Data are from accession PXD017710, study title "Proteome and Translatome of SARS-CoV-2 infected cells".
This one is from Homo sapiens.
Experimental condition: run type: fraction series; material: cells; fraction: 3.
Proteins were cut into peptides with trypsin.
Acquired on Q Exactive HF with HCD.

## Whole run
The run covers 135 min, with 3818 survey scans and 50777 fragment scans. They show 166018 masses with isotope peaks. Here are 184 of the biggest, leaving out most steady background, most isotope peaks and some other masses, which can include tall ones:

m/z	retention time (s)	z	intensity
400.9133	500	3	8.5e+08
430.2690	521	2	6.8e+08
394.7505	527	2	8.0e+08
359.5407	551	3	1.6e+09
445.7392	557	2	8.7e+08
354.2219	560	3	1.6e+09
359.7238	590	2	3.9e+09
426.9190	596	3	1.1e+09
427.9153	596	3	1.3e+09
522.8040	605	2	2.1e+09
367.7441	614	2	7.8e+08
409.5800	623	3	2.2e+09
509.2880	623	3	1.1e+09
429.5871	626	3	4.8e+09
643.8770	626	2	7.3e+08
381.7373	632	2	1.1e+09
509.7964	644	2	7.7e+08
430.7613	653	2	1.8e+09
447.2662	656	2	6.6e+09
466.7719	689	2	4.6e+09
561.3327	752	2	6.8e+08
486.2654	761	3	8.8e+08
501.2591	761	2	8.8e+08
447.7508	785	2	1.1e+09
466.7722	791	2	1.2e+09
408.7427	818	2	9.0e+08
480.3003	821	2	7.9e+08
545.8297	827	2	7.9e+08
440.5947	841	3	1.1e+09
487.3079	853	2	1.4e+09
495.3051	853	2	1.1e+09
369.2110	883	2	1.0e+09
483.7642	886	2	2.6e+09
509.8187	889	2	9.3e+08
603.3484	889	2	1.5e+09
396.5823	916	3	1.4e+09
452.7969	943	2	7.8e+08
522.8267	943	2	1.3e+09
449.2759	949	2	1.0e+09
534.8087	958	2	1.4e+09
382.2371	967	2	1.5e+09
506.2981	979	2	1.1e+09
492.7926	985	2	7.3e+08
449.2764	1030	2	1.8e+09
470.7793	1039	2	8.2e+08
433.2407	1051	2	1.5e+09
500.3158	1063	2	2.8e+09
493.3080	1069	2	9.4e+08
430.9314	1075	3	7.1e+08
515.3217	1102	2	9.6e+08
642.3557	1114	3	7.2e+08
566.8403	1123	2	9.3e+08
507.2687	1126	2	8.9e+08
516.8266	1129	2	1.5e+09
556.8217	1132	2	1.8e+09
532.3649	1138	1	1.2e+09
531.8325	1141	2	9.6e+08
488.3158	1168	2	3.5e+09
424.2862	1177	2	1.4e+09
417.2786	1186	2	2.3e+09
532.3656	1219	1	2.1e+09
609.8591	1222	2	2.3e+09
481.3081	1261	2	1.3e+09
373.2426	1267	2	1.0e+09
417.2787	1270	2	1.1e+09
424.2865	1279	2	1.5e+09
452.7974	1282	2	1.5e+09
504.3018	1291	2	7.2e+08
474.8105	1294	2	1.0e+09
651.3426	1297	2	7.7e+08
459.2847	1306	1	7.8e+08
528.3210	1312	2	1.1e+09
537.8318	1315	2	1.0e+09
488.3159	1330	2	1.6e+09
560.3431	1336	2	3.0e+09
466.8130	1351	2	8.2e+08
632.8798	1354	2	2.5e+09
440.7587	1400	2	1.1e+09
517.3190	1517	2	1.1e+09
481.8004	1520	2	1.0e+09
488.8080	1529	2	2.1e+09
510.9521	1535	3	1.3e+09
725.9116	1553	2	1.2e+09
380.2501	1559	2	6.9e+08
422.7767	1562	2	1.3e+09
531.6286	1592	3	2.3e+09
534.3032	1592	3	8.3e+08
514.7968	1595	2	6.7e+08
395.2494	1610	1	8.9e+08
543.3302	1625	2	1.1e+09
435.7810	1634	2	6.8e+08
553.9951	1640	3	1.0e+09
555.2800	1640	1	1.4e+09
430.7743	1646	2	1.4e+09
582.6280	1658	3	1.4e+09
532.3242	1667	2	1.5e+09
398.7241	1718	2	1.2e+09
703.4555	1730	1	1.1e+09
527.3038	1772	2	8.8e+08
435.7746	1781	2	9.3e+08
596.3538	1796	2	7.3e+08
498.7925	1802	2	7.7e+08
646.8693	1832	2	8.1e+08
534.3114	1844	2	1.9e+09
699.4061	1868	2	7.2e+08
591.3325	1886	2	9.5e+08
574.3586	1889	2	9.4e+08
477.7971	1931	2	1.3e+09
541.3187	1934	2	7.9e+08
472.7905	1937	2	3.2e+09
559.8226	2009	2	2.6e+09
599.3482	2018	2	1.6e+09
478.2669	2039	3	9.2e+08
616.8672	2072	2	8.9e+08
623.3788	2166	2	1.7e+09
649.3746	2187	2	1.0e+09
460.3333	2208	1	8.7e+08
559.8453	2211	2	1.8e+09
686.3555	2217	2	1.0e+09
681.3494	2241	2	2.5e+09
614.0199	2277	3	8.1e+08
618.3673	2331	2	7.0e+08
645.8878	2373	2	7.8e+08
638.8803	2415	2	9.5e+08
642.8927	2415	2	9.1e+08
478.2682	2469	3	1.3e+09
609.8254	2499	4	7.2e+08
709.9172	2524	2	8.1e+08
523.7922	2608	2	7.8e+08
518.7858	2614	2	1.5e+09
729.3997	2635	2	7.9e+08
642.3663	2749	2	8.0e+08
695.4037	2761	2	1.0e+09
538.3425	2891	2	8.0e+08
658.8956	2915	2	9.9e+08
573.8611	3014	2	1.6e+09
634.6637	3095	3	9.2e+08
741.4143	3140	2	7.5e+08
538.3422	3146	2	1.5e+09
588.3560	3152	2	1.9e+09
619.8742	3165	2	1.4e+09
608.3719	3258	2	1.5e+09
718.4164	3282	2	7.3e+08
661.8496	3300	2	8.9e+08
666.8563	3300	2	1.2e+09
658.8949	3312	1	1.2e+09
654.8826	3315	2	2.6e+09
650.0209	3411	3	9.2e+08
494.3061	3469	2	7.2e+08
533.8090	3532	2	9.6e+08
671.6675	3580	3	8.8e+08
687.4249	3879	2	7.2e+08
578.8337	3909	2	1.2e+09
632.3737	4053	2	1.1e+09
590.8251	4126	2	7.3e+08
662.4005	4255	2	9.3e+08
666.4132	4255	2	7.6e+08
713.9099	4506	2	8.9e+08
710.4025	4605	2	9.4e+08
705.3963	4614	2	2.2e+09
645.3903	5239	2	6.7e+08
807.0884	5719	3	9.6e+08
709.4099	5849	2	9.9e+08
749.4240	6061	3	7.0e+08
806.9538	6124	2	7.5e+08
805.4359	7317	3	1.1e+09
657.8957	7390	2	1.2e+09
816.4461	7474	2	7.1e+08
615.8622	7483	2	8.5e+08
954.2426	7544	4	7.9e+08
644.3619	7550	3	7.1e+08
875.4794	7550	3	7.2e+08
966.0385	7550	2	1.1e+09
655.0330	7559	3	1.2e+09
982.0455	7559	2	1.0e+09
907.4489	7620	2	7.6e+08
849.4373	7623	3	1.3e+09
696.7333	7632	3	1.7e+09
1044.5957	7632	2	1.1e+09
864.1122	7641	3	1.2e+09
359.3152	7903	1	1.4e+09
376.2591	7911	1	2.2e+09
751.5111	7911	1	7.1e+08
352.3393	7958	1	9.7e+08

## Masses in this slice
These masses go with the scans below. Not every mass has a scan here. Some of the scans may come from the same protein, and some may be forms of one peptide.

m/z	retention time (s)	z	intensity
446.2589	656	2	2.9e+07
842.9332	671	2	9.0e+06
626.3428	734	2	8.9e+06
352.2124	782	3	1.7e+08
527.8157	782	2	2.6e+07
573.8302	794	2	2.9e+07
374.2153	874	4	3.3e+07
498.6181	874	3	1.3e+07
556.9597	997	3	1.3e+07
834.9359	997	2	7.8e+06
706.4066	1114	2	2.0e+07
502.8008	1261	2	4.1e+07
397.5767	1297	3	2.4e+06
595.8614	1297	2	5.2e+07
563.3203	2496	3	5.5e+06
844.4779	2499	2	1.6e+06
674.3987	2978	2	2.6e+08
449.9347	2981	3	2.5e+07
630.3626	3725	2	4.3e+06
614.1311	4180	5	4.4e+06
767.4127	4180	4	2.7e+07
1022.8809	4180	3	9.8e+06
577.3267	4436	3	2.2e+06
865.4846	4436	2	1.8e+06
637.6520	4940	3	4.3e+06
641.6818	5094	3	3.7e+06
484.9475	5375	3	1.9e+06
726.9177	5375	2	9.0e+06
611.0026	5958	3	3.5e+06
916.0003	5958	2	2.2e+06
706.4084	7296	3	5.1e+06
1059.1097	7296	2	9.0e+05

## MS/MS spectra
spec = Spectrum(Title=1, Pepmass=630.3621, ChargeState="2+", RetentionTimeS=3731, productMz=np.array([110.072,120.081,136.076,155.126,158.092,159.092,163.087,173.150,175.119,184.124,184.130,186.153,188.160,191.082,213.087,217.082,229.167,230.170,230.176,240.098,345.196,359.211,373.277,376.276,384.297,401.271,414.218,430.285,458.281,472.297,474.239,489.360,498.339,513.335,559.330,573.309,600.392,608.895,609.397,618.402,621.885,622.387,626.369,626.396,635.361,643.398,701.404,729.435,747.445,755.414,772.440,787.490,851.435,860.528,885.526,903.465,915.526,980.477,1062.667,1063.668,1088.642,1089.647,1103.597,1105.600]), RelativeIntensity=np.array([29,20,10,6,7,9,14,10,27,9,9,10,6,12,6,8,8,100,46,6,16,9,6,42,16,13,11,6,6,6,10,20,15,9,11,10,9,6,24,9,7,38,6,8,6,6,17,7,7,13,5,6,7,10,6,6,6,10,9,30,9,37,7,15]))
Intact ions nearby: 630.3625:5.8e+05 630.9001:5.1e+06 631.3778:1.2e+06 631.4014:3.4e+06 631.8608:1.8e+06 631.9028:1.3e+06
Fragment matches:
175.119	y1
915.526	y9
345.196	b1
458.281	b2
559.330	b3
701.404	b5
885.526	b7
158.092	y1-NH3
430.285	a2
230.170	tag ion
Best candidate: (tmt)-DITAALAAER (confidence 0.90)
Protein: Dynamin-1 (DNM1, Q05193)

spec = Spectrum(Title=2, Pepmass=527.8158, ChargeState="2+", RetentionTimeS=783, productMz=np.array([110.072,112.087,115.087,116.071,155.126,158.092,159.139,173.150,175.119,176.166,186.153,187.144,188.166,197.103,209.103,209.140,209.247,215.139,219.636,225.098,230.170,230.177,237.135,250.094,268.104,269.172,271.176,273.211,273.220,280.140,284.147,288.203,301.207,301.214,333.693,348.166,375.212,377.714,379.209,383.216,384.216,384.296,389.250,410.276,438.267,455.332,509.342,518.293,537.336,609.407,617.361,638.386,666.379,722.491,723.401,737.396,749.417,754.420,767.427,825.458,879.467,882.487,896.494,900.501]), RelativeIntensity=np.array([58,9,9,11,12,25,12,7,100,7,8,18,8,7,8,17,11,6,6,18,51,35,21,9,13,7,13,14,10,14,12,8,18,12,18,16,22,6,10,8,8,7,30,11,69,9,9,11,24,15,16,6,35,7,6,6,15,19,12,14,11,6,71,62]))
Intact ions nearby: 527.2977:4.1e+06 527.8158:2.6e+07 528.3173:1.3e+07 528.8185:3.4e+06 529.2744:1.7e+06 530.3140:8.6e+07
Fragment matches:
175.119	y1
288.203	y2
389.250	y3
518.293	y4
617.361	y5
754.420	y6
377.714	y6++
301.207	b1
438.267	b2
537.336	b3
666.379	b4
333.693	b4++
767.427	b5
384.216	b5++
158.092	y1-NH3
271.176	y2-NH3
737.396	y6-NH3
749.417	b5-H2O
375.212	b5-H2O++
273.211	a1
410.276	a2
509.342	a3
638.386	a4
187.144	internal TL-CO
209.140	internal HV-CO
215.139	internal TL
237.135	internal HV
110.072	H immonium
112.087	R-NH3 immonium
230.170	tag ion
Best candidate: (tmt)-AHVETLR (confidence 0.99)
Protein: Apolipoprotein A-I (APOA1, P15497, Bos taurus), a common contaminant

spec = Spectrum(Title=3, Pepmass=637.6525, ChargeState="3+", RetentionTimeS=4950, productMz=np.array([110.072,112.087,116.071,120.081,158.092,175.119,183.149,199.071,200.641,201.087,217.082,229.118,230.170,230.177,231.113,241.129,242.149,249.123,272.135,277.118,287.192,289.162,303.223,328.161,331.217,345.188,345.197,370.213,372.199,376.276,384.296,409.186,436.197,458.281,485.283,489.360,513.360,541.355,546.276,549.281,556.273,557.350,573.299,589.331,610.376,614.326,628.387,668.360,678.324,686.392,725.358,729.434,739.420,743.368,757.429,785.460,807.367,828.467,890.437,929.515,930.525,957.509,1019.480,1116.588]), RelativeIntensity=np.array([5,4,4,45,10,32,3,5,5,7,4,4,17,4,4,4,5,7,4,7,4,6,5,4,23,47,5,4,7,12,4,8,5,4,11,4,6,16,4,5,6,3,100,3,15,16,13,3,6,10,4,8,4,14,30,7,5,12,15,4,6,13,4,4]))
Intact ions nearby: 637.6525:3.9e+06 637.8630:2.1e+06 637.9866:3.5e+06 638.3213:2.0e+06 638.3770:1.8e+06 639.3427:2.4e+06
Fragment matches:
175.119	y1
289.162	y2
436.197	y3
549.281	y4
678.324	y5
807.367	y6
331.217	b1
541.355	b3
628.387	b4
757.429	b5
828.467	b6
957.509	b7
158.092	y1-NH3
272.135	y2-NH3
372.199	y3-CH4SO
485.283	y4-CH4SO
614.326	y5-CH4SO
743.368	y6-CH4SO
890.437	y7-CH4SO
1019.480	y8-CH4SO
610.376	b4-H2O
739.420	b5-H2O
303.223	a1
513.360	a3
729.434	a5
929.515	a7
112.087	R-NH3 immonium
120.081	F immonium
230.170	tag ion
Best candidate: (tmt)-TPLSEAEFEEIM(ox)NR (confidence 0.99)
Protein: Cleavage and polyadenylation specificity factor subunit 6 (CPSF6, Q16630)
Looks chimeric with: (tmt)-DIVEVLSDR [z=2] - b2 458.281, b3 557.350, y5 589.331, b4 686.392, b5 785.460, y8 930.525

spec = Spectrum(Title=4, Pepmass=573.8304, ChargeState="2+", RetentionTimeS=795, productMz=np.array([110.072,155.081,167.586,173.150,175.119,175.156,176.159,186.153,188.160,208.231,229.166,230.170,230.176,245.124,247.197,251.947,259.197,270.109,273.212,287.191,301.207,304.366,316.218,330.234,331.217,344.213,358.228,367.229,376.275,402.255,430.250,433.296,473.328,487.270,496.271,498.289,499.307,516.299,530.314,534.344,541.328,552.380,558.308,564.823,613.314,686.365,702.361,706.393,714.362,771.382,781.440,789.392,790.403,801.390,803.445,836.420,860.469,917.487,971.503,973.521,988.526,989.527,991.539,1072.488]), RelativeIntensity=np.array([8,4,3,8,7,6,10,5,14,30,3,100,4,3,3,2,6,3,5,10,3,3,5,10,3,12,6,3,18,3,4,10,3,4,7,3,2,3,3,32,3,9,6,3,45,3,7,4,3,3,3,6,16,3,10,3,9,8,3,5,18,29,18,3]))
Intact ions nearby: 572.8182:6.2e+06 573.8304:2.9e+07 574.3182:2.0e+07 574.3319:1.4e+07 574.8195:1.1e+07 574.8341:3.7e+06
Fragment matches:
376.275	y1
433.296	y2
534.344	y3
706.393	y5
803.445	y6
860.469	y7
287.191	b1
344.213	b2
498.289	b4
613.314	b5
714.362	b6
771.382	b7
259.197	a1
316.218	a2
686.365	a6
564.823	parent-H2O++
270.109	internal PGD
230.170	tag ion
Best candidate: (tmt)-GGPGDTGK(tmt) (confidence 0.99)
Protein: Starch-binding domain-containing protein 1 (STBD1, O95210)

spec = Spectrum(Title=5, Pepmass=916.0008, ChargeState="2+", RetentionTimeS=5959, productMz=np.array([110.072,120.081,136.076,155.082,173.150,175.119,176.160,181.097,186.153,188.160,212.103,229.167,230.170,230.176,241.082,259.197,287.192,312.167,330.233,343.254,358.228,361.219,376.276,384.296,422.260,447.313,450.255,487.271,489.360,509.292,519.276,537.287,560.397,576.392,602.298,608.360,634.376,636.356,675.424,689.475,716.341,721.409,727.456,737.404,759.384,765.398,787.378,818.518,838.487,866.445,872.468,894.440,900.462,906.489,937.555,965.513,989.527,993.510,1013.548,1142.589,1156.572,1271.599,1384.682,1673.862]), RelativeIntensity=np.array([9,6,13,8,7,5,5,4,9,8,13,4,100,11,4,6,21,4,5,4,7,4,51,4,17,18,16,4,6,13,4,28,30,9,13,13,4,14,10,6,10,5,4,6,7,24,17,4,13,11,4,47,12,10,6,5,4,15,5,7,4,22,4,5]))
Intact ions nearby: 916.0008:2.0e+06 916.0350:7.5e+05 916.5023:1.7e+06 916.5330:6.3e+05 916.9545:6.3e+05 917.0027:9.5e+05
Fragment matches:
376.276	y1
447.313	y2
560.397	y3
675.424	y4
838.487	y5
937.555	y6
287.192	b1
450.255	b2
537.287	b3
636.356	b4
765.398	b5
894.440	b6
993.510	b7
1156.572	b8
1271.599	b9
1384.682	b10
519.276	b3-H2O
259.197	a1
422.260	a2
509.292	a3
608.360	a4
737.404	a5
866.445	a6
965.513	a7
136.076	Y immonium
230.170	tag ion
Best candidate: (tmt)-GYSVEEVYDLAK(tmt) (confidence 0.99)
Protein: Zinc finger protein 638 (ZNF638, Q14966)

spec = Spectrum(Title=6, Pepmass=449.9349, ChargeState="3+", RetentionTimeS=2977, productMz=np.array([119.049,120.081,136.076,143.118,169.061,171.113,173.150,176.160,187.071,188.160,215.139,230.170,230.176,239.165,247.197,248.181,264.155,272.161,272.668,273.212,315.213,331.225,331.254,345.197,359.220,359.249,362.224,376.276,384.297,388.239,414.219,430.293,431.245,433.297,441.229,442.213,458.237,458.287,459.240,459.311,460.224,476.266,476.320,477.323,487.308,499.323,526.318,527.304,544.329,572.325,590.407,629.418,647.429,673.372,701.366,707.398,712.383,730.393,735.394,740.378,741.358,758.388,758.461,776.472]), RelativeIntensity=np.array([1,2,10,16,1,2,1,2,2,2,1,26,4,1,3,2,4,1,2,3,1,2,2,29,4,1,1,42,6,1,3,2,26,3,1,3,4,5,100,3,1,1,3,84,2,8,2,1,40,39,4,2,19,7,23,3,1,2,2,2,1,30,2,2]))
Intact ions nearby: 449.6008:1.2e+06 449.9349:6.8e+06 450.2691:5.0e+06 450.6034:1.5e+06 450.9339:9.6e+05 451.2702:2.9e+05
Fragment matches:
376.276	y1
776.472	y5
345.197	b1
459.240	b2
572.325	b3
673.372	b4
359.249	y1-NH3
487.308	y2-H2O
758.461	y5-H2O
441.229	b2-H2O
442.213	b2-NH3
431.245	a2
544.329	a3
143.118	internal AV-CO
171.113	internal AV
215.139	internal LT
272.161	internal TAV
230.170	tag ion
Best candidate: (tmt)-DNLTAVEK(tmt) (confidence 0.95)
Protein: Microtubule-associated protein 9 (MAP9, Q49MG5)

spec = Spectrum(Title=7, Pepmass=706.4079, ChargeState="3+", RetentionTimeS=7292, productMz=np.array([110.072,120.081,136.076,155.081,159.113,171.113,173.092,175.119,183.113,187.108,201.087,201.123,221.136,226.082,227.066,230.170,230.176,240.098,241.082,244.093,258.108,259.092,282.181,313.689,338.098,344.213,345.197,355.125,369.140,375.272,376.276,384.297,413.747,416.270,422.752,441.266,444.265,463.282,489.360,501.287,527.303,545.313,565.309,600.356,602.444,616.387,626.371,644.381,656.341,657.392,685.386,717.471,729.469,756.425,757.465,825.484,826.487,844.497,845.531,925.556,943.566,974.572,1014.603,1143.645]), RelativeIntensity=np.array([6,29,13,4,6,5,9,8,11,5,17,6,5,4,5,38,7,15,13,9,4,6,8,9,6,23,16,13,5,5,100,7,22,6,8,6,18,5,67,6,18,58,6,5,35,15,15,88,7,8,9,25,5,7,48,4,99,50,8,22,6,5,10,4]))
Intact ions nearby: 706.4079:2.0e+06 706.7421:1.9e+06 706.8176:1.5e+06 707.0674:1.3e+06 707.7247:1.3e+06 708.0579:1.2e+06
Fragment matches:
376.276	y1
489.360	y2
602.444	y3
717.471	y4
845.531	y5
974.572	y6
345.197	b1
444.265	b2
545.313	b3
644.381	b4
757.465	b5
844.497	b6
943.566	b7
1014.603	b8
1143.645	b9
527.303	b3-H2O
626.371	b4-H2O
826.487	b6-H2O
925.556	b7-H2O
416.270	a2
616.387	a4
729.469	a5
159.113	internal SV-CO
171.113	internal VA
173.092	internal AE-CO
183.113	internal VT-H2O
187.108	internal SV
201.087	internal AE
201.123	internal VT
240.098	internal EQ-H2O
241.082	internal EE-H2O
244.093	internal QD
258.108	internal EQ
259.092	internal EE
230.170	tag ion
Best candidate: (tmt)-DVTVLSVAEEQDLLK(tmt) (confidence 0.99)
Protein: Zinc finger protein 638 (ZNF638, Q14966)

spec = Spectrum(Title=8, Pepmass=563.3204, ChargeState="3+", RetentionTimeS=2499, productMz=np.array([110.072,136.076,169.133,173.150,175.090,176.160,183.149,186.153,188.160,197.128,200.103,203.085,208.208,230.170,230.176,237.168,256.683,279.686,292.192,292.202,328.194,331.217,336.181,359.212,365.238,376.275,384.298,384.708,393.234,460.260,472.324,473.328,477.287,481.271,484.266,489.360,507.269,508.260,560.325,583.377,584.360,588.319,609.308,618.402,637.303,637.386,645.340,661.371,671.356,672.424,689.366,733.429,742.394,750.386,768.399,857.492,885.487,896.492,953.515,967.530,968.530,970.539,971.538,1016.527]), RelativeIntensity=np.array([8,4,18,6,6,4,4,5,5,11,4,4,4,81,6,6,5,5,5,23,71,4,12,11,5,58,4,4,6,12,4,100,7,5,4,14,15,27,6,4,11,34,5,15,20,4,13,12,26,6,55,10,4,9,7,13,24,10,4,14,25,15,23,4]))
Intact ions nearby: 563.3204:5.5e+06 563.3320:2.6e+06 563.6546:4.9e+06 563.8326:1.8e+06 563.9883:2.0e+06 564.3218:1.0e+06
Fragment matches:
376.275	y1
473.328	y2
237.168	y2++
672.424	y4
359.212	b1
460.260	b2
588.319	b3
689.366	b4
885.487	b6
1016.527	b7
583.377	y3-H2O
584.360	y3-NH3
671.356	b4-H2O
331.217	a1
560.325	a3
661.371	a4
857.492	a6
230.170	tag ion
Best candidate: (tmt)-ETQTPVMAQPK(tmt) (confidence 0.99)
Protein: Cytoplasmic dynein 1 intermediate chain 2 (DYNC1I2, Q13409)

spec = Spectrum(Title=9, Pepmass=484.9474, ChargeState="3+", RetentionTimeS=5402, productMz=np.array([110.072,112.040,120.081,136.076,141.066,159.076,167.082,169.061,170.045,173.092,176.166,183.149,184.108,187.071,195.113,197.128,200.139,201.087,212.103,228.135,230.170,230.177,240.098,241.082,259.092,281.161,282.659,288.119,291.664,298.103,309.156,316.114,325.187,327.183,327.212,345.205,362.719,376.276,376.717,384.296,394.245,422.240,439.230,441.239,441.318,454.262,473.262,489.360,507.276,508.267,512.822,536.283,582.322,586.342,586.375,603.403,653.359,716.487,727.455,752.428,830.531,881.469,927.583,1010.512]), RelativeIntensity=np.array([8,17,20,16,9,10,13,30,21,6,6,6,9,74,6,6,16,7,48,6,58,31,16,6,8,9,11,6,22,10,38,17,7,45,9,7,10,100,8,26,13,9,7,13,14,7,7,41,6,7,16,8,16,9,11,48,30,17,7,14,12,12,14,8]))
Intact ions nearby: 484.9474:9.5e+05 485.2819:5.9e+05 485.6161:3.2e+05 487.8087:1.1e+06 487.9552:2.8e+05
Fragment matches:
376.276	y1
489.360	y2
603.403	y3
716.487	y4
830.531	y5
927.583	y6
512.822	y7++
187.071	b2
316.114	b3
586.375	y3-NH3
169.061	b2-H2O
298.103	b3-H2O
159.076	a2
288.119	a3
309.156	internal PPN
325.187	internal PNI
422.240	internal LPPN
439.230	internal PNIN
536.283	internal PPNIN
230.170	tag ion
Best candidate: (ac)-SGELPPNINIK(tmt) (confidence 0.99)
Protein: Sideroflexin-1 (SFXN1, Q9H9B4)

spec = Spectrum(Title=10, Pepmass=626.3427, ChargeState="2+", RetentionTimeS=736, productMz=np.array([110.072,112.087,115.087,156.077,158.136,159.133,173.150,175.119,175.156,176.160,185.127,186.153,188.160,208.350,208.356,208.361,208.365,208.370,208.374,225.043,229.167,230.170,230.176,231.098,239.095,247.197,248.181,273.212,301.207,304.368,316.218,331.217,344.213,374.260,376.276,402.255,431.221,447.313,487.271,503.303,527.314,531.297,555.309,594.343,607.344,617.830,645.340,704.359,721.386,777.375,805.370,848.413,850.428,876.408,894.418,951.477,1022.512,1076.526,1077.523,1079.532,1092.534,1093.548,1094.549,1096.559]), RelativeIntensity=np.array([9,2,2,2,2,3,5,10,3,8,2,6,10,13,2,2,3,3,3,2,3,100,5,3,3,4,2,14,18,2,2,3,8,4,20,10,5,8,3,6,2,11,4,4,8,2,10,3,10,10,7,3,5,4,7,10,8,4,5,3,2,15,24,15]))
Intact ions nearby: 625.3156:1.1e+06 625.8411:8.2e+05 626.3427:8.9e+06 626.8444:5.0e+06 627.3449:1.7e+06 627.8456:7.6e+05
Fragment matches:
376.276	y1
447.313	y2
607.344	y3
721.386	y4
850.428	y5
951.477	y6
301.207	b1
402.255	b2
531.297	b3
645.340	b4
805.370	b5
876.408	b6
704.359	y4-NH3
273.212	a1
374.260	a2
503.303	a3
777.375	a5
848.413	a6
617.830	parent-NH3++
230.170	tag ion
Best candidate: (tmt)-ATENC(cam)AK(tmt) (confidence 0.99)
Protein: Zinc finger protein 638 (ZNF638, Q14966)

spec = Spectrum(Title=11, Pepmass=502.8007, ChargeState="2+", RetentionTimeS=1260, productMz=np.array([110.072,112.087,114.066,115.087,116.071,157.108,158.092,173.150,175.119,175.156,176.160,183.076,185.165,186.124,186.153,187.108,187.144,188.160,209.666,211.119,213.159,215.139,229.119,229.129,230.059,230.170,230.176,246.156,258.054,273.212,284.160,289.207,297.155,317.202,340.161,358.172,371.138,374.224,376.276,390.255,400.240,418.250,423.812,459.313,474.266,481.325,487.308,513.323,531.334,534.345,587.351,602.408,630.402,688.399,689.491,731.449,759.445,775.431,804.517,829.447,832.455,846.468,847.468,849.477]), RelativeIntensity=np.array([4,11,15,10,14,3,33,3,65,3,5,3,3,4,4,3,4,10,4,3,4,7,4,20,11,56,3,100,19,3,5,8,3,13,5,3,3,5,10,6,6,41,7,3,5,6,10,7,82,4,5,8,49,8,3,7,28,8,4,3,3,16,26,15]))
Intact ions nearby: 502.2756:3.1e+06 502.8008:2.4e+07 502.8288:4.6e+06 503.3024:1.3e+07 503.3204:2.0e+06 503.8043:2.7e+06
Fragment matches:
175.119	y1
246.156	y2
474.266	y4
587.351	y5
688.399	y6
317.202	b1
418.250	b2
531.334	b3
630.402	b4
759.445	b5
157.108	y1-H2O
158.092	y1-NH3
229.129	y2-NH3
358.172	y3-NH3
400.240	b2-H2O
513.323	b3-H2O
289.207	a1
390.255	a2
602.408	a4
731.449	a5
185.165	internal LV-CO
187.144	internal TL-CO
213.159	internal LV
215.139	internal TL
229.119	internal VE
112.087	R-NH3 immonium
230.170	tag ion
Best candidate: (tmt)-STLVEAR (confidence 0.99)
Protein: Starch-binding domain-containing protein 1 (STBD1, O95210) (or a close relative)

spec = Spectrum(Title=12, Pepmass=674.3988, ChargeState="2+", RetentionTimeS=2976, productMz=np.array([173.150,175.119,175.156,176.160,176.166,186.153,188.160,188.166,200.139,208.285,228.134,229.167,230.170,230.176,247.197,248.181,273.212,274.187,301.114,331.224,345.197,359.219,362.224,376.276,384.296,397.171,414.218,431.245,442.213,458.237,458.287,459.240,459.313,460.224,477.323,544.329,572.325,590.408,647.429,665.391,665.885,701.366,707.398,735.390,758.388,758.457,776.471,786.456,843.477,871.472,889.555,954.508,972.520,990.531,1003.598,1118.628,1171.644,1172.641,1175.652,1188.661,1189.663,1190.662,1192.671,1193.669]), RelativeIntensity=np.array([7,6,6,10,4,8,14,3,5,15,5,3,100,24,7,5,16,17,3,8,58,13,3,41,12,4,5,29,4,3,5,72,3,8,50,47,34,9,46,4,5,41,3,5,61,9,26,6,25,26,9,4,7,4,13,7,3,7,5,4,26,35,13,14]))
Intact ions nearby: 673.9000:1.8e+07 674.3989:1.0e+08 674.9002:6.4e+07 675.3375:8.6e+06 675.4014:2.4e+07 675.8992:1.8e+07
The same neutral mass as scan 6, at another charge and at about the same time. The peaks in common include scan 6's b1, b2, b3, y1 and y5.
Fragment matches:
376.276	y1
776.471	y5
889.555	y6
1003.598	y7
345.197	b1
459.240	b2
572.325	b3
843.477	b6
972.520	b7
758.457	y5-H2O
442.213	b2-NH3
954.508	b7-H2O
431.245	a2
544.329	a3
665.391	parent-H2O++
665.885	parent-NH3++
230.170	tag ion
Best candidate: (tmt)-DNLTAVEK(tmt) (confidence 0.95)
Protein: Microtubule-associated protein 9 (MAP9, Q49MG5)

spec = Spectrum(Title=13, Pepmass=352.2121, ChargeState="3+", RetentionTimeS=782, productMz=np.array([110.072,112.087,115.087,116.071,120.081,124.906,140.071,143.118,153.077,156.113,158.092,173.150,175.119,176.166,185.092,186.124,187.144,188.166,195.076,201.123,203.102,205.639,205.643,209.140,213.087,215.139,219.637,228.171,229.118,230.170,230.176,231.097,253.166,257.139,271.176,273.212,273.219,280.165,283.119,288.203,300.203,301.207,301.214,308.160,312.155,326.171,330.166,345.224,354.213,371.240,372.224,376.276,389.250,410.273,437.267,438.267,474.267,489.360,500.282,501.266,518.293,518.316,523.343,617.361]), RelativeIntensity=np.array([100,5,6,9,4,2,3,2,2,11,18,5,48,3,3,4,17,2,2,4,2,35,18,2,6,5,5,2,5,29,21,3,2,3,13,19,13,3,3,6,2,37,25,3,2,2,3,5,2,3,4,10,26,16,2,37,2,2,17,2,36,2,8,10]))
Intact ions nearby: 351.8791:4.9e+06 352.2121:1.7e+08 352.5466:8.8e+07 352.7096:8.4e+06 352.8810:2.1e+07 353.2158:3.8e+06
The same neutral mass as scan 2, at another charge and at about the same time. The peaks in common include scan 2's b1, b2, y1, y2, y3, y4 and y5.
Fragment matches:
175.119	y1
288.203	y2
389.250	y3
518.293	y4
617.361	y5
301.207	b1
438.267	b2
219.637	b2++
158.092	y1-NH3
271.176	y2-NH3
371.240	y3-H2O
372.224	y3-NH3
186.124	y3-H2O++
500.282	y4-H2O
501.266	y4-NH3
273.212	a1
410.273	a2
187.144	internal TL-CO
201.123	internal VE-CO
203.102	internal ET-CO
213.087	internal ET-H2O
215.139	internal TL
229.118	internal VE
231.097	internal ET
312.155	internal VET-H2O
330.166	internal VET
110.072	H immonium
112.087	R-NH3 immonium
230.170	tag ion
Best candidate: (tmt)-AHVETLR (confidence 0.99)
Protein: Apolipoprotein A-I (APOA1, P15497, Bos taurus), a common contaminant

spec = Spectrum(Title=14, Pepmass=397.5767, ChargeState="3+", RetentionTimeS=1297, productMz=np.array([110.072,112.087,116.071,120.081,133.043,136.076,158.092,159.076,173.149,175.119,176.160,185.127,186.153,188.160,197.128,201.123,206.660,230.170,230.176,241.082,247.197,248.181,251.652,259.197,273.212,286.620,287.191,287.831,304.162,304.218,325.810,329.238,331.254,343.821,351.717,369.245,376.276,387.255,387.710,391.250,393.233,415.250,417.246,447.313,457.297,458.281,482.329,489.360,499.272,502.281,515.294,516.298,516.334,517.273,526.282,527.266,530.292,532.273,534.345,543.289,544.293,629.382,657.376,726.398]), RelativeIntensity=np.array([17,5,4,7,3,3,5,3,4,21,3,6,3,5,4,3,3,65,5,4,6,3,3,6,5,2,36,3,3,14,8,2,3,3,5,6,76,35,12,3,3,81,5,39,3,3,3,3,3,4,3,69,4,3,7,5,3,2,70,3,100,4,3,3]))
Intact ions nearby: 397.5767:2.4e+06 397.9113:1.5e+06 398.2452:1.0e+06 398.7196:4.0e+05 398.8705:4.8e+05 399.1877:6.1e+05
Fragment matches:
376.276	y1
447.313	y2
534.345	y3
287.191	b1
415.250	b2
544.293	b3
657.376	b4
516.334	y3-H2O
526.282	b3-H2O
527.266	b3-NH3
726.398	b5-H2O
259.197	a1
387.255	a2
516.298	a3
629.382	a4
159.076	internal SA
201.123	internal IS
230.170	tag ion
Best candidate: (tmt)-GQEISAK(tmt) (confidence 0.98)
Protein: Starch-binding domain-containing protein 1 (STBD1, O95210)

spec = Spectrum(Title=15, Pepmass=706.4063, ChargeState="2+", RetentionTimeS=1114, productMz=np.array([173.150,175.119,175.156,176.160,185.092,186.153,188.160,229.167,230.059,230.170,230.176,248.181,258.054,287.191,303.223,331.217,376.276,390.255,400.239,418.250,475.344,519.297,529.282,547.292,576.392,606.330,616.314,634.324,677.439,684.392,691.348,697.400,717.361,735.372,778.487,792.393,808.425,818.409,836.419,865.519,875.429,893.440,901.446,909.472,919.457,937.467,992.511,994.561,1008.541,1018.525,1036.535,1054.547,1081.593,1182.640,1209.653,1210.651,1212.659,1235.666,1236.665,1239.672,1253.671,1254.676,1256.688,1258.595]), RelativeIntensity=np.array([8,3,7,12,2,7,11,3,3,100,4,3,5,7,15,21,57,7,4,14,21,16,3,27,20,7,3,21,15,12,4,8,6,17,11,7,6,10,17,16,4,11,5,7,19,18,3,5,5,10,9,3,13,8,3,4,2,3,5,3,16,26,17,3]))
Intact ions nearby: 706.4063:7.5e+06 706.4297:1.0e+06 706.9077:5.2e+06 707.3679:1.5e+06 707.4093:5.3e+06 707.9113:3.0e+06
Fragment matches:
376.276	y1
475.344	y2
576.392	y3
677.439	y4
778.487	y5
865.519	y6
994.561	y7
1081.593	y8
331.217	b1
418.250	b2
547.292	b3
634.324	b4
735.372	b5
836.419	b6
937.467	b7
1036.535	b8
400.239	b2-H2O
529.282	b3-H2O
616.314	b4-H2O
717.361	b5-H2O
818.409	b6-H2O
919.457	b7-H2O
1018.525	b8-H2O
303.223	a1
390.255	a2
519.297	a3
606.330	a4
808.425	a6
909.472	a7
1008.541	a8
697.400	parent-H2O++
230.170	tag ion
Best candidate: (tmt)-TSESTTTVK(tmt) (confidence 0.99)
Protein: Erbin (ERBIN, Q96RT1)

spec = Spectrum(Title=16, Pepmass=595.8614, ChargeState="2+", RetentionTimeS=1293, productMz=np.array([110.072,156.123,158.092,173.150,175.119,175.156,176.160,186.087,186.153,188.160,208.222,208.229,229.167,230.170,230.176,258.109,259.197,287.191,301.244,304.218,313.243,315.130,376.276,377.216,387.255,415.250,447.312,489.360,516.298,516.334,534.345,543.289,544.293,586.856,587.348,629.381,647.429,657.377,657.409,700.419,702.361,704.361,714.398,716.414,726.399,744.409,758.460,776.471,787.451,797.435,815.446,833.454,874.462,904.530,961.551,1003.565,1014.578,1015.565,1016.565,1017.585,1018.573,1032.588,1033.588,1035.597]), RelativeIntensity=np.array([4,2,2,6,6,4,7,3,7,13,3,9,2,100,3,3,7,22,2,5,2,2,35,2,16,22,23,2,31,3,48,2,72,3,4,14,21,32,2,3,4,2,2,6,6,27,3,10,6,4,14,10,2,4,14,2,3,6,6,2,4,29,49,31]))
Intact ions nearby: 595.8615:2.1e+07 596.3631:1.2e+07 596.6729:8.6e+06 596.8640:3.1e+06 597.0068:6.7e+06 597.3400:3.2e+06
The same neutral mass as scan 14, at another charge and at about the same time. Shared peaks include scan 14's b1, b2, b3, b4, y1, y2 and y3.
Fragment matches:
376.276	y1
447.312	y2
534.345	y3
647.429	y4
776.471	y5
904.530	y6
287.191	b1
415.250	b2
544.293	b3
657.377	b4
744.409	b5
815.446	b6
516.334	y3-H2O
758.460	y5-H2O
726.399	b5-H2O
797.435	b6-H2O
259.197	a1
387.255	a2
516.298	a3
629.381	a4
716.414	a5
787.451	a6
586.856	parent-H2O++
587.348	parent-NH3++
258.109	internal QE
230.170	tag ion
Best candidate: (tmt)-GQEISAK(tmt) (confidence 0.99)
Protein: Starch-binding domain-containing protein 1 (STBD1, O95210)

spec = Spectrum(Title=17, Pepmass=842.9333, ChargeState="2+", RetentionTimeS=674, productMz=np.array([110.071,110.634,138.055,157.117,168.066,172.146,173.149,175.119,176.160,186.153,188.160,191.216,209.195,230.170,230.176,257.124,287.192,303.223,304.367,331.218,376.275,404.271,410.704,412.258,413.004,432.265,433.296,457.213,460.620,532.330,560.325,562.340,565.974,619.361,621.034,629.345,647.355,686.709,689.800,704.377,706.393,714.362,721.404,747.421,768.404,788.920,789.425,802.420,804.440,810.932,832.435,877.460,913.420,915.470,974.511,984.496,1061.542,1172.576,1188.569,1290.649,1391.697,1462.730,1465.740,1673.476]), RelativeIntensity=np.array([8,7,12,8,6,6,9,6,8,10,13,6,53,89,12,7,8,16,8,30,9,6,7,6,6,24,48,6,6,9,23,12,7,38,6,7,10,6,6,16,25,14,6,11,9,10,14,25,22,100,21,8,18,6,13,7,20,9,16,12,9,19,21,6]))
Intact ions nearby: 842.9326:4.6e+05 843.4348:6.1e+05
Fragment matches:
376.275	y1
433.296	y2
562.340	y3
619.361	y4
706.393	y5
331.218	b1
432.265	b2
560.325	b3
647.355	b4
704.377	b5
832.435	b6
789.425	y6-CH4SO
974.511	y8-CH4SO
1061.542	y9-CH4SO
1290.649	y11-CH4SO
629.345	b4-H2O
915.470	b7-CH4SO
1188.569	b10-CH4SO
303.223	a1
404.271	a2
532.330	a3
804.440	a6
810.932	parent-CH4SO++
230.170	tag ion
Best candidate: (tmt)-TTQSGQM(ox)SGEGK(tmt) (confidence 0.99)
Protein: Cleavage and polyadenylation specificity factor subunit 6 (CPSF6, Q16630)

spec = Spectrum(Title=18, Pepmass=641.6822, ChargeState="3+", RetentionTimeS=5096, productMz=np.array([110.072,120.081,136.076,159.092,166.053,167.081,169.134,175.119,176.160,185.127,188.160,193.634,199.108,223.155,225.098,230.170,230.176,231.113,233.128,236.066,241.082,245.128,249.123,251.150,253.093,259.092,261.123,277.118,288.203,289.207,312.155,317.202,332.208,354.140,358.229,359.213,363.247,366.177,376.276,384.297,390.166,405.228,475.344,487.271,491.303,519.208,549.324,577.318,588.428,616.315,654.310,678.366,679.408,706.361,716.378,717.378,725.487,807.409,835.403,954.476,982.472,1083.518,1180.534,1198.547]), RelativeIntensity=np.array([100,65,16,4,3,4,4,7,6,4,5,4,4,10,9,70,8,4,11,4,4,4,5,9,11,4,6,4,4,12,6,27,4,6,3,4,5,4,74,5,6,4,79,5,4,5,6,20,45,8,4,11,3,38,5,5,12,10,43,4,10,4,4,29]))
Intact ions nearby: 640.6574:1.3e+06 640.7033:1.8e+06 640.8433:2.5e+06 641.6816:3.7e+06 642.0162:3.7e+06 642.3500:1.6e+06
Fragment matches:
376.276	y1
475.344	y2
588.428	y3
725.487	y4
363.247	y4++
317.202	b1
577.318	b3
706.361	b4
835.403	b5
982.472	b6
1083.518	b7
1198.547	b8
1180.534	b8-H2O
289.207	a1
549.324	a3
678.366	a4
807.409	a5
954.476	a6
223.155	internal HL-CO
225.098	internal DH-CO
231.113	internal FT-H2O
233.128	internal PY-CO
241.082	internal Q(deam)E-H2O
249.123	internal FT
251.150	internal HL
253.093	internal DH
259.092	internal Q(deam)E
261.123	internal PY
277.118	internal EF
354.140	internal TDH
366.177	internal DHL
390.166	internal PYQ(deam)
519.208	internal PYQ(deam)E
110.072	H immonium
120.081	F immonium
136.076	Y immonium
230.170	tag ion
Best candidate: (tmt)-SPYQ(deam)EFTDHLVK(tmt) (confidence 0.99)
Protein: Small ribosomal subunit protein uS5 (RPS2, P15880)

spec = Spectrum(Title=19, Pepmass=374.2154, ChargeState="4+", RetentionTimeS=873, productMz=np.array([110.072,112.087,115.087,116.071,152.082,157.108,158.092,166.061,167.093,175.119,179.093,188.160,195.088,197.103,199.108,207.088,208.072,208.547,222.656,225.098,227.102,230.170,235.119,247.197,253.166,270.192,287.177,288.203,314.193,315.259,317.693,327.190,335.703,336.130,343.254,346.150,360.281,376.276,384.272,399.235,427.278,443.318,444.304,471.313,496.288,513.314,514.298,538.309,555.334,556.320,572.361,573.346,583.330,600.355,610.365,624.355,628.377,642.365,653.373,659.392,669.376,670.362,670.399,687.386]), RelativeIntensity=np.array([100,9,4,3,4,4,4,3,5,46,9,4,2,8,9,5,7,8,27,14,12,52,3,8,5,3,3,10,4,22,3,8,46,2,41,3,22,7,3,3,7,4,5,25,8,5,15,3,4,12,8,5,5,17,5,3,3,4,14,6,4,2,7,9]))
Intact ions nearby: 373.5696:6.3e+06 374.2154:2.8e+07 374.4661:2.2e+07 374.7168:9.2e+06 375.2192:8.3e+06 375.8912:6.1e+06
Fragment matches:
175.119	y1
444.304	y3
222.656	y3++
573.346	y4
287.177	y4++
670.399	y5
335.703	y5++
343.254	b1
471.313	b2
600.355	b3
687.386	b4
157.108	y1-H2O
158.092	y1-NH3
314.193	y2-NH3
427.278	y3-NH3
555.334	y4-H2O
556.320	y4-NH3
653.373	y5-NH3
327.190	y5-NH3++
583.330	b3-NH3
669.376	b4-H2O
670.362	b4-NH3
315.259	a1
443.318	a2
572.361	a3
659.392	a4
197.103	internal SH-CO
199.108	internal PE-CO
207.088	internal SH-H2O
225.098	internal SH
227.102	internal PE
235.119	internal HP
270.192	internal LR
399.235	internal ELR
496.288	internal PELR
110.072	H immonium
112.087	R-NH3 immonium
230.170	tag ion
Best candidate: (tmt)-IQESHPELRR (confidence 0.99)
Protein: Sideroflexin-1 (SFXN1, Q9H9B4)

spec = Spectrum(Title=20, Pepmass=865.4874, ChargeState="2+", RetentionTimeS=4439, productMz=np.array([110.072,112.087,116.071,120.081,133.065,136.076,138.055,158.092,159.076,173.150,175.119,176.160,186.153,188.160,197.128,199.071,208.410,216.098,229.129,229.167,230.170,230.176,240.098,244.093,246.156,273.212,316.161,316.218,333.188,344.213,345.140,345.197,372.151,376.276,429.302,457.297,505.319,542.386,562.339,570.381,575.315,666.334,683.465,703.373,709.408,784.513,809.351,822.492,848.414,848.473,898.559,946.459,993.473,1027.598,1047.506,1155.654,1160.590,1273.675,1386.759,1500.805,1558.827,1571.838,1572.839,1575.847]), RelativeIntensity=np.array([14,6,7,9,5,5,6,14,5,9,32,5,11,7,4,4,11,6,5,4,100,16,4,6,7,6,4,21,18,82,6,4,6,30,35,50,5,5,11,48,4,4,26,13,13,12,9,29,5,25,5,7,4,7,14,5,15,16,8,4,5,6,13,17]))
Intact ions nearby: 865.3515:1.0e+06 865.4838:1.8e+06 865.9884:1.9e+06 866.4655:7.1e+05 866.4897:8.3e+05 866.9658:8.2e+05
Fragment matches:
175.119	y1
246.156	y2
333.188	y3
575.315	y5
703.373	y6
946.459	y8
1047.506	y9
1160.590	y10
1273.675	y11
1386.759	y12
344.213	b1
457.297	b2
570.381	b3
683.465	b4
784.513	b5
898.559	b6
1027.598	b7
1155.654	b8
158.092	y1-NH3
229.129	y2-NH3
316.161	y3-NH3
316.218	a1
429.302	a2
542.386	a3
159.076	internal SA
216.098	internal TN
244.093	internal NE
345.140	internal TNE
372.151	internal NEQ
112.087	R-NH3 immonium
230.170	tag ion
Best candidate: (tmt)-NILLTNEQLESAR (confidence 0.99)
Protein: Sideroflexin-1 (SFXN1, Q9H9B4)

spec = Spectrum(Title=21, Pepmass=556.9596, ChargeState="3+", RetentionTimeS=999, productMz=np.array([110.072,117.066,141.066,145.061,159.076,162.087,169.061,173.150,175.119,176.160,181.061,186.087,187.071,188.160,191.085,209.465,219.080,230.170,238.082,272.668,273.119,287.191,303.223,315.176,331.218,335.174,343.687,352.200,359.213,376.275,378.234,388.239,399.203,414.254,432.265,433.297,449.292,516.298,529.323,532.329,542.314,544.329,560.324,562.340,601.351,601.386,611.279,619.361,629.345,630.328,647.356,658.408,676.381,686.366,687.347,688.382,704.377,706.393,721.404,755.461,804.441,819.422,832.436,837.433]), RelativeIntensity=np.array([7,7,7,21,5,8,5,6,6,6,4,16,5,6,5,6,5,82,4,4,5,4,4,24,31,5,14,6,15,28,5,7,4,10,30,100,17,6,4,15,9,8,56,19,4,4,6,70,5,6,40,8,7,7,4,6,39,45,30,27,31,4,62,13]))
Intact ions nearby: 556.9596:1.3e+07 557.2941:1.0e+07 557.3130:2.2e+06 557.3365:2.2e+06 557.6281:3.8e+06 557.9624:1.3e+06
Compared with scan 17, this peptide measures about 16.00 Da lighter. Shared peaks include scan 17's b4, b5, b6, y1, y2, y3, y4 and y5.
Fragment matches:
376.275	y1
433.297	y2
562.340	y3
619.361	y4
706.393	y5
837.433	y6
331.218	b1
432.265	b2
560.324	b3
647.356	b4
704.377	b5
832.436	b6
544.329	y3-H2O
272.668	y3-H2O++
601.351	y4-H2O
688.382	y5-H2O
819.422	y6-H2O
414.254	b2-H2O
542.314	b3-H2O
629.345	b4-H2O
630.328	b4-NH3
686.366	b5-H2O
687.347	b5-NH3
303.223	a1
532.329	a3
676.381	a5
804.441	a6
117.066	internal SG-CO
145.061	internal SG
159.076	internal GE-CO
169.061	internal GE-H2O
186.087	internal GQ
187.071	internal GE
191.085	internal MS-CO
219.080	internal MS
273.119	internal QSG
230.170	tag ion
Best candidate: (tmt)-TTQSGQMSGEGK(tmt) (confidence 0.99)
Protein: Cleavage and polyadenylation specificity factor subunit 6 (CPSF6, Q16630)

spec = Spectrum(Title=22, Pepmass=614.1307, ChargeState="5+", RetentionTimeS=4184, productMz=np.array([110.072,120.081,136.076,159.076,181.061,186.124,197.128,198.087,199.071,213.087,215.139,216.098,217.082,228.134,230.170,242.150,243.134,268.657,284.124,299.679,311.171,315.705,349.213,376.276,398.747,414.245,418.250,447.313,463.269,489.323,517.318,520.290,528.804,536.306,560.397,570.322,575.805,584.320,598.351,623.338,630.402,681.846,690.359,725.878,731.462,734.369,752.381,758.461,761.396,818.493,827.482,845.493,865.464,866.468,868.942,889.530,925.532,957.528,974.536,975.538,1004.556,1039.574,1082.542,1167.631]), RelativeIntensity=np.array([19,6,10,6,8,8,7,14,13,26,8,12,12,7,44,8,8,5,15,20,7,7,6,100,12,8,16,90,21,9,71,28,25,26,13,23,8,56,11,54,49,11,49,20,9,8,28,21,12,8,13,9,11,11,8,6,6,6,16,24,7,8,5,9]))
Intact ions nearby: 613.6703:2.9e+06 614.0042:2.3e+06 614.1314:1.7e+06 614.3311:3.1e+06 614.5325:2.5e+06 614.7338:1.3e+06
Fragment matches:
376.276	y1
447.313	y2
560.397	y3
731.462	y5
818.493	y6
889.530	y7
1004.556	y8
598.351	b3
299.679	b3++
349.213	b4++
398.747	b5++
925.532	b6
463.269	b6++
1039.574	b7
520.290	b7++
1167.631	b8
584.320	b8++
690.359	b10++
725.878	b11++
761.396	b12++
868.942	b14++
575.805	b8-NH3++
681.846	b10-NH3++
159.076	internal AS
198.087	internal SQ-H2O
213.087	internal PD
216.098	internal SQ
228.134	internal LN
242.150	internal QL
284.124	internal PDA
230.170	tag ion
Best candidate: (tmt)-RPDVVENQPDAASQLNVDASGNLAK(tmt) (confidence 0.99)
Protein: Methionine adenosyltransferase 2 subunit beta (MAT2B, Q9NZL9)

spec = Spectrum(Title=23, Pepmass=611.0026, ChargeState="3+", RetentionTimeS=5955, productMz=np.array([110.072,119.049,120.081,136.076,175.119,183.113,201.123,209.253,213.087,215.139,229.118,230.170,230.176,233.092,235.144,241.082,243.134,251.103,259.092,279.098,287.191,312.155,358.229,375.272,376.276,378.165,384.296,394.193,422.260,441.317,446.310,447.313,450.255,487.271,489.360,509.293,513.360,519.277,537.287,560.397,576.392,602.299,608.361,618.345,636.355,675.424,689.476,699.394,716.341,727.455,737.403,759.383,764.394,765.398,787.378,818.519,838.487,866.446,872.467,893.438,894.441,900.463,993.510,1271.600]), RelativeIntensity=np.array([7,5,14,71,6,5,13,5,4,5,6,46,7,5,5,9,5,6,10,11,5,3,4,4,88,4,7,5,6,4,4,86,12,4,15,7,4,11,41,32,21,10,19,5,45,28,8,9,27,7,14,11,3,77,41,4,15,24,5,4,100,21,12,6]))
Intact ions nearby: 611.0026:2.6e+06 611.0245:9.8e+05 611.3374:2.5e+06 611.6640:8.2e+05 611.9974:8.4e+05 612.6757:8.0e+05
Same neutral mass as scan 5, in a different charge state and at about the same time. Shared peaks include that scan's b6, b7, b9, y1, y2, y3, y4 and y5.
Fragment matches:
376.276	y1
447.313	y2
560.397	y3
675.424	y4
838.487	y5
287.191	b1
450.255	b2
537.287	b3
636.355	b4
765.398	b5
894.441	b6
993.510	b7
1271.600	b9
764.394	y11-NH3++
519.277	b3-H2O
618.345	b4-H2O
422.260	a2
509.293	a3
608.361	a4
737.403	a5
866.446	a6
201.123	internal VE-CO
229.118	internal VE
233.092	internal YS-H2O
241.082	internal EE-H2O
251.103	internal YS
259.092	internal EE
279.098	internal YD
378.165	internal VYD
136.076	Y immonium
230.170	tag ion
Best candidate: (tmt)-GYSVEEVYDLAK(tmt) (confidence 0.99)
Protein: Zinc finger protein 638 (ZNF638, Q14966)

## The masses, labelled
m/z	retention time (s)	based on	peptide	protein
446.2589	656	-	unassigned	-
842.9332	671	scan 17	(tmt)-TTQSGQM(ox)SGEGK(tmt)	CPSF6
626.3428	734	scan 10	(tmt)-ATENC(cam)AK(tmt)	ZNF638
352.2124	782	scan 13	(tmt)-AHVETLR	APOA1 of Bos taurus, a contaminant
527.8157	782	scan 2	(tmt)-AHVETLR	APOA1 of Bos taurus, a contaminant
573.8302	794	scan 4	(tmt)-GGPGDTGK(tmt)	STBD1
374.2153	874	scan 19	(tmt)-IQESHPELRR	SFXN1
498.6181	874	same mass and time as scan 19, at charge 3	(tmt)-IQESHPELRR	SFXN1
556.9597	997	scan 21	(tmt)-TTQSGQMSGEGK(tmt)	CPSF6
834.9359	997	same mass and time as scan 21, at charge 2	(tmt)-TTQSGQMSGEGK(tmt)	CPSF6
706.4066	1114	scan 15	(tmt)-TSESTTTVK(tmt)	ERBIN
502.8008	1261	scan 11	(tmt)-STLVEAR	STBD1 (or a close relative)
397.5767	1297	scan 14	(tmt)-GQEISAK(tmt)	STBD1
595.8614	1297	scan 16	(tmt)-GQEISAK(tmt)	STBD1
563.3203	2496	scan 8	(tmt)-ETQTPVMAQPK(tmt)	DYNC1I2
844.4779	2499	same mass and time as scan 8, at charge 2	(tmt)-ETQTPVMAQPK(tmt)	DYNC1I2
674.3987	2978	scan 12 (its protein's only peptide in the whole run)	(tmt)-DNLTAVEK(tmt)	MAP9 (rests on one peptide)
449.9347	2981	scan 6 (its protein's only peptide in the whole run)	(tmt)-DNLTAVEK(tmt)	MAP9 (rests on one peptide)
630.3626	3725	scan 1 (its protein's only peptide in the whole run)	(tmt)-DITAALAAER	DNM1 (rests on one peptide)
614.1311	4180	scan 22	(tmt)-RPDVVENQPDAASQLNVDASGNLAK(tmt)	MAT2B
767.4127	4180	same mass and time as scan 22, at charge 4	(tmt)-RPDVVENQPDAASQLNVDASGNLAK(tmt)	MAT2B
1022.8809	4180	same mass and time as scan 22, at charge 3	(tmt)-RPDVVENQPDAASQLNVDASGNLAK(tmt)	MAT2B
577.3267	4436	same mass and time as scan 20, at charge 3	(tmt)-NILLTNEQLESAR	SFXN1
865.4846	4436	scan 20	(tmt)-NILLTNEQLESAR	SFXN1
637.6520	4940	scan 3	(tmt)-TPLSEAEFEEIM(ox)NR	CPSF6
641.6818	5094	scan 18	(tmt)-SPYQ(deam)EFTDHLVK(tmt)	RPS2
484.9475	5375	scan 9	(ac)-SGELPPNINIK(tmt)	SFXN1
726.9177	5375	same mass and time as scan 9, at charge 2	(ac)-SGELPPNINIK(tmt)	SFXN1
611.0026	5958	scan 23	(tmt)-GYSVEEVYDLAK(tmt)	ZNF638
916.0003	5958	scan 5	(tmt)-GYSVEEVYDLAK(tmt)	ZNF638
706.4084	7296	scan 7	(tmt)-DVTVLSVAEEQDLLK(tmt)	ZNF638
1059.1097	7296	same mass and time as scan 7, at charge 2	(tmt)-DVTVLSVAEEQDLLK(tmt)	ZNF638

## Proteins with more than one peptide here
- Scans 3, 17 and 21: 2 peptides of Cleavage and polyadenylation specificity factor subunit 6 (CPSF6, Q16630). These scans cover residues 174-185 and 407-420 of its 551 residues.
- Scans 4, 11, 14 and 16: 3 peptides of Starch-binding domain-containing protein 1 (STBD1, O95210). These scans cover residues 25-32, 158-164 and 237-243 of its 358 residues. 1 of the peptides could also come from a close relative.
- Scans 5, 7, 10 and 23: 3 peptides of Zinc finger protein 638 (ZNF638, Q14966). These scans cover residues 875-881, 916-927 and 1662-1676 of its 1978 residues.
- Scans 9, 19 and 20: 3 peptides of Sideroflexin-1 (SFXN1, Q9H9B4). These scans cover residues 2-12, 36-48 and 306-315 of its 322 residues.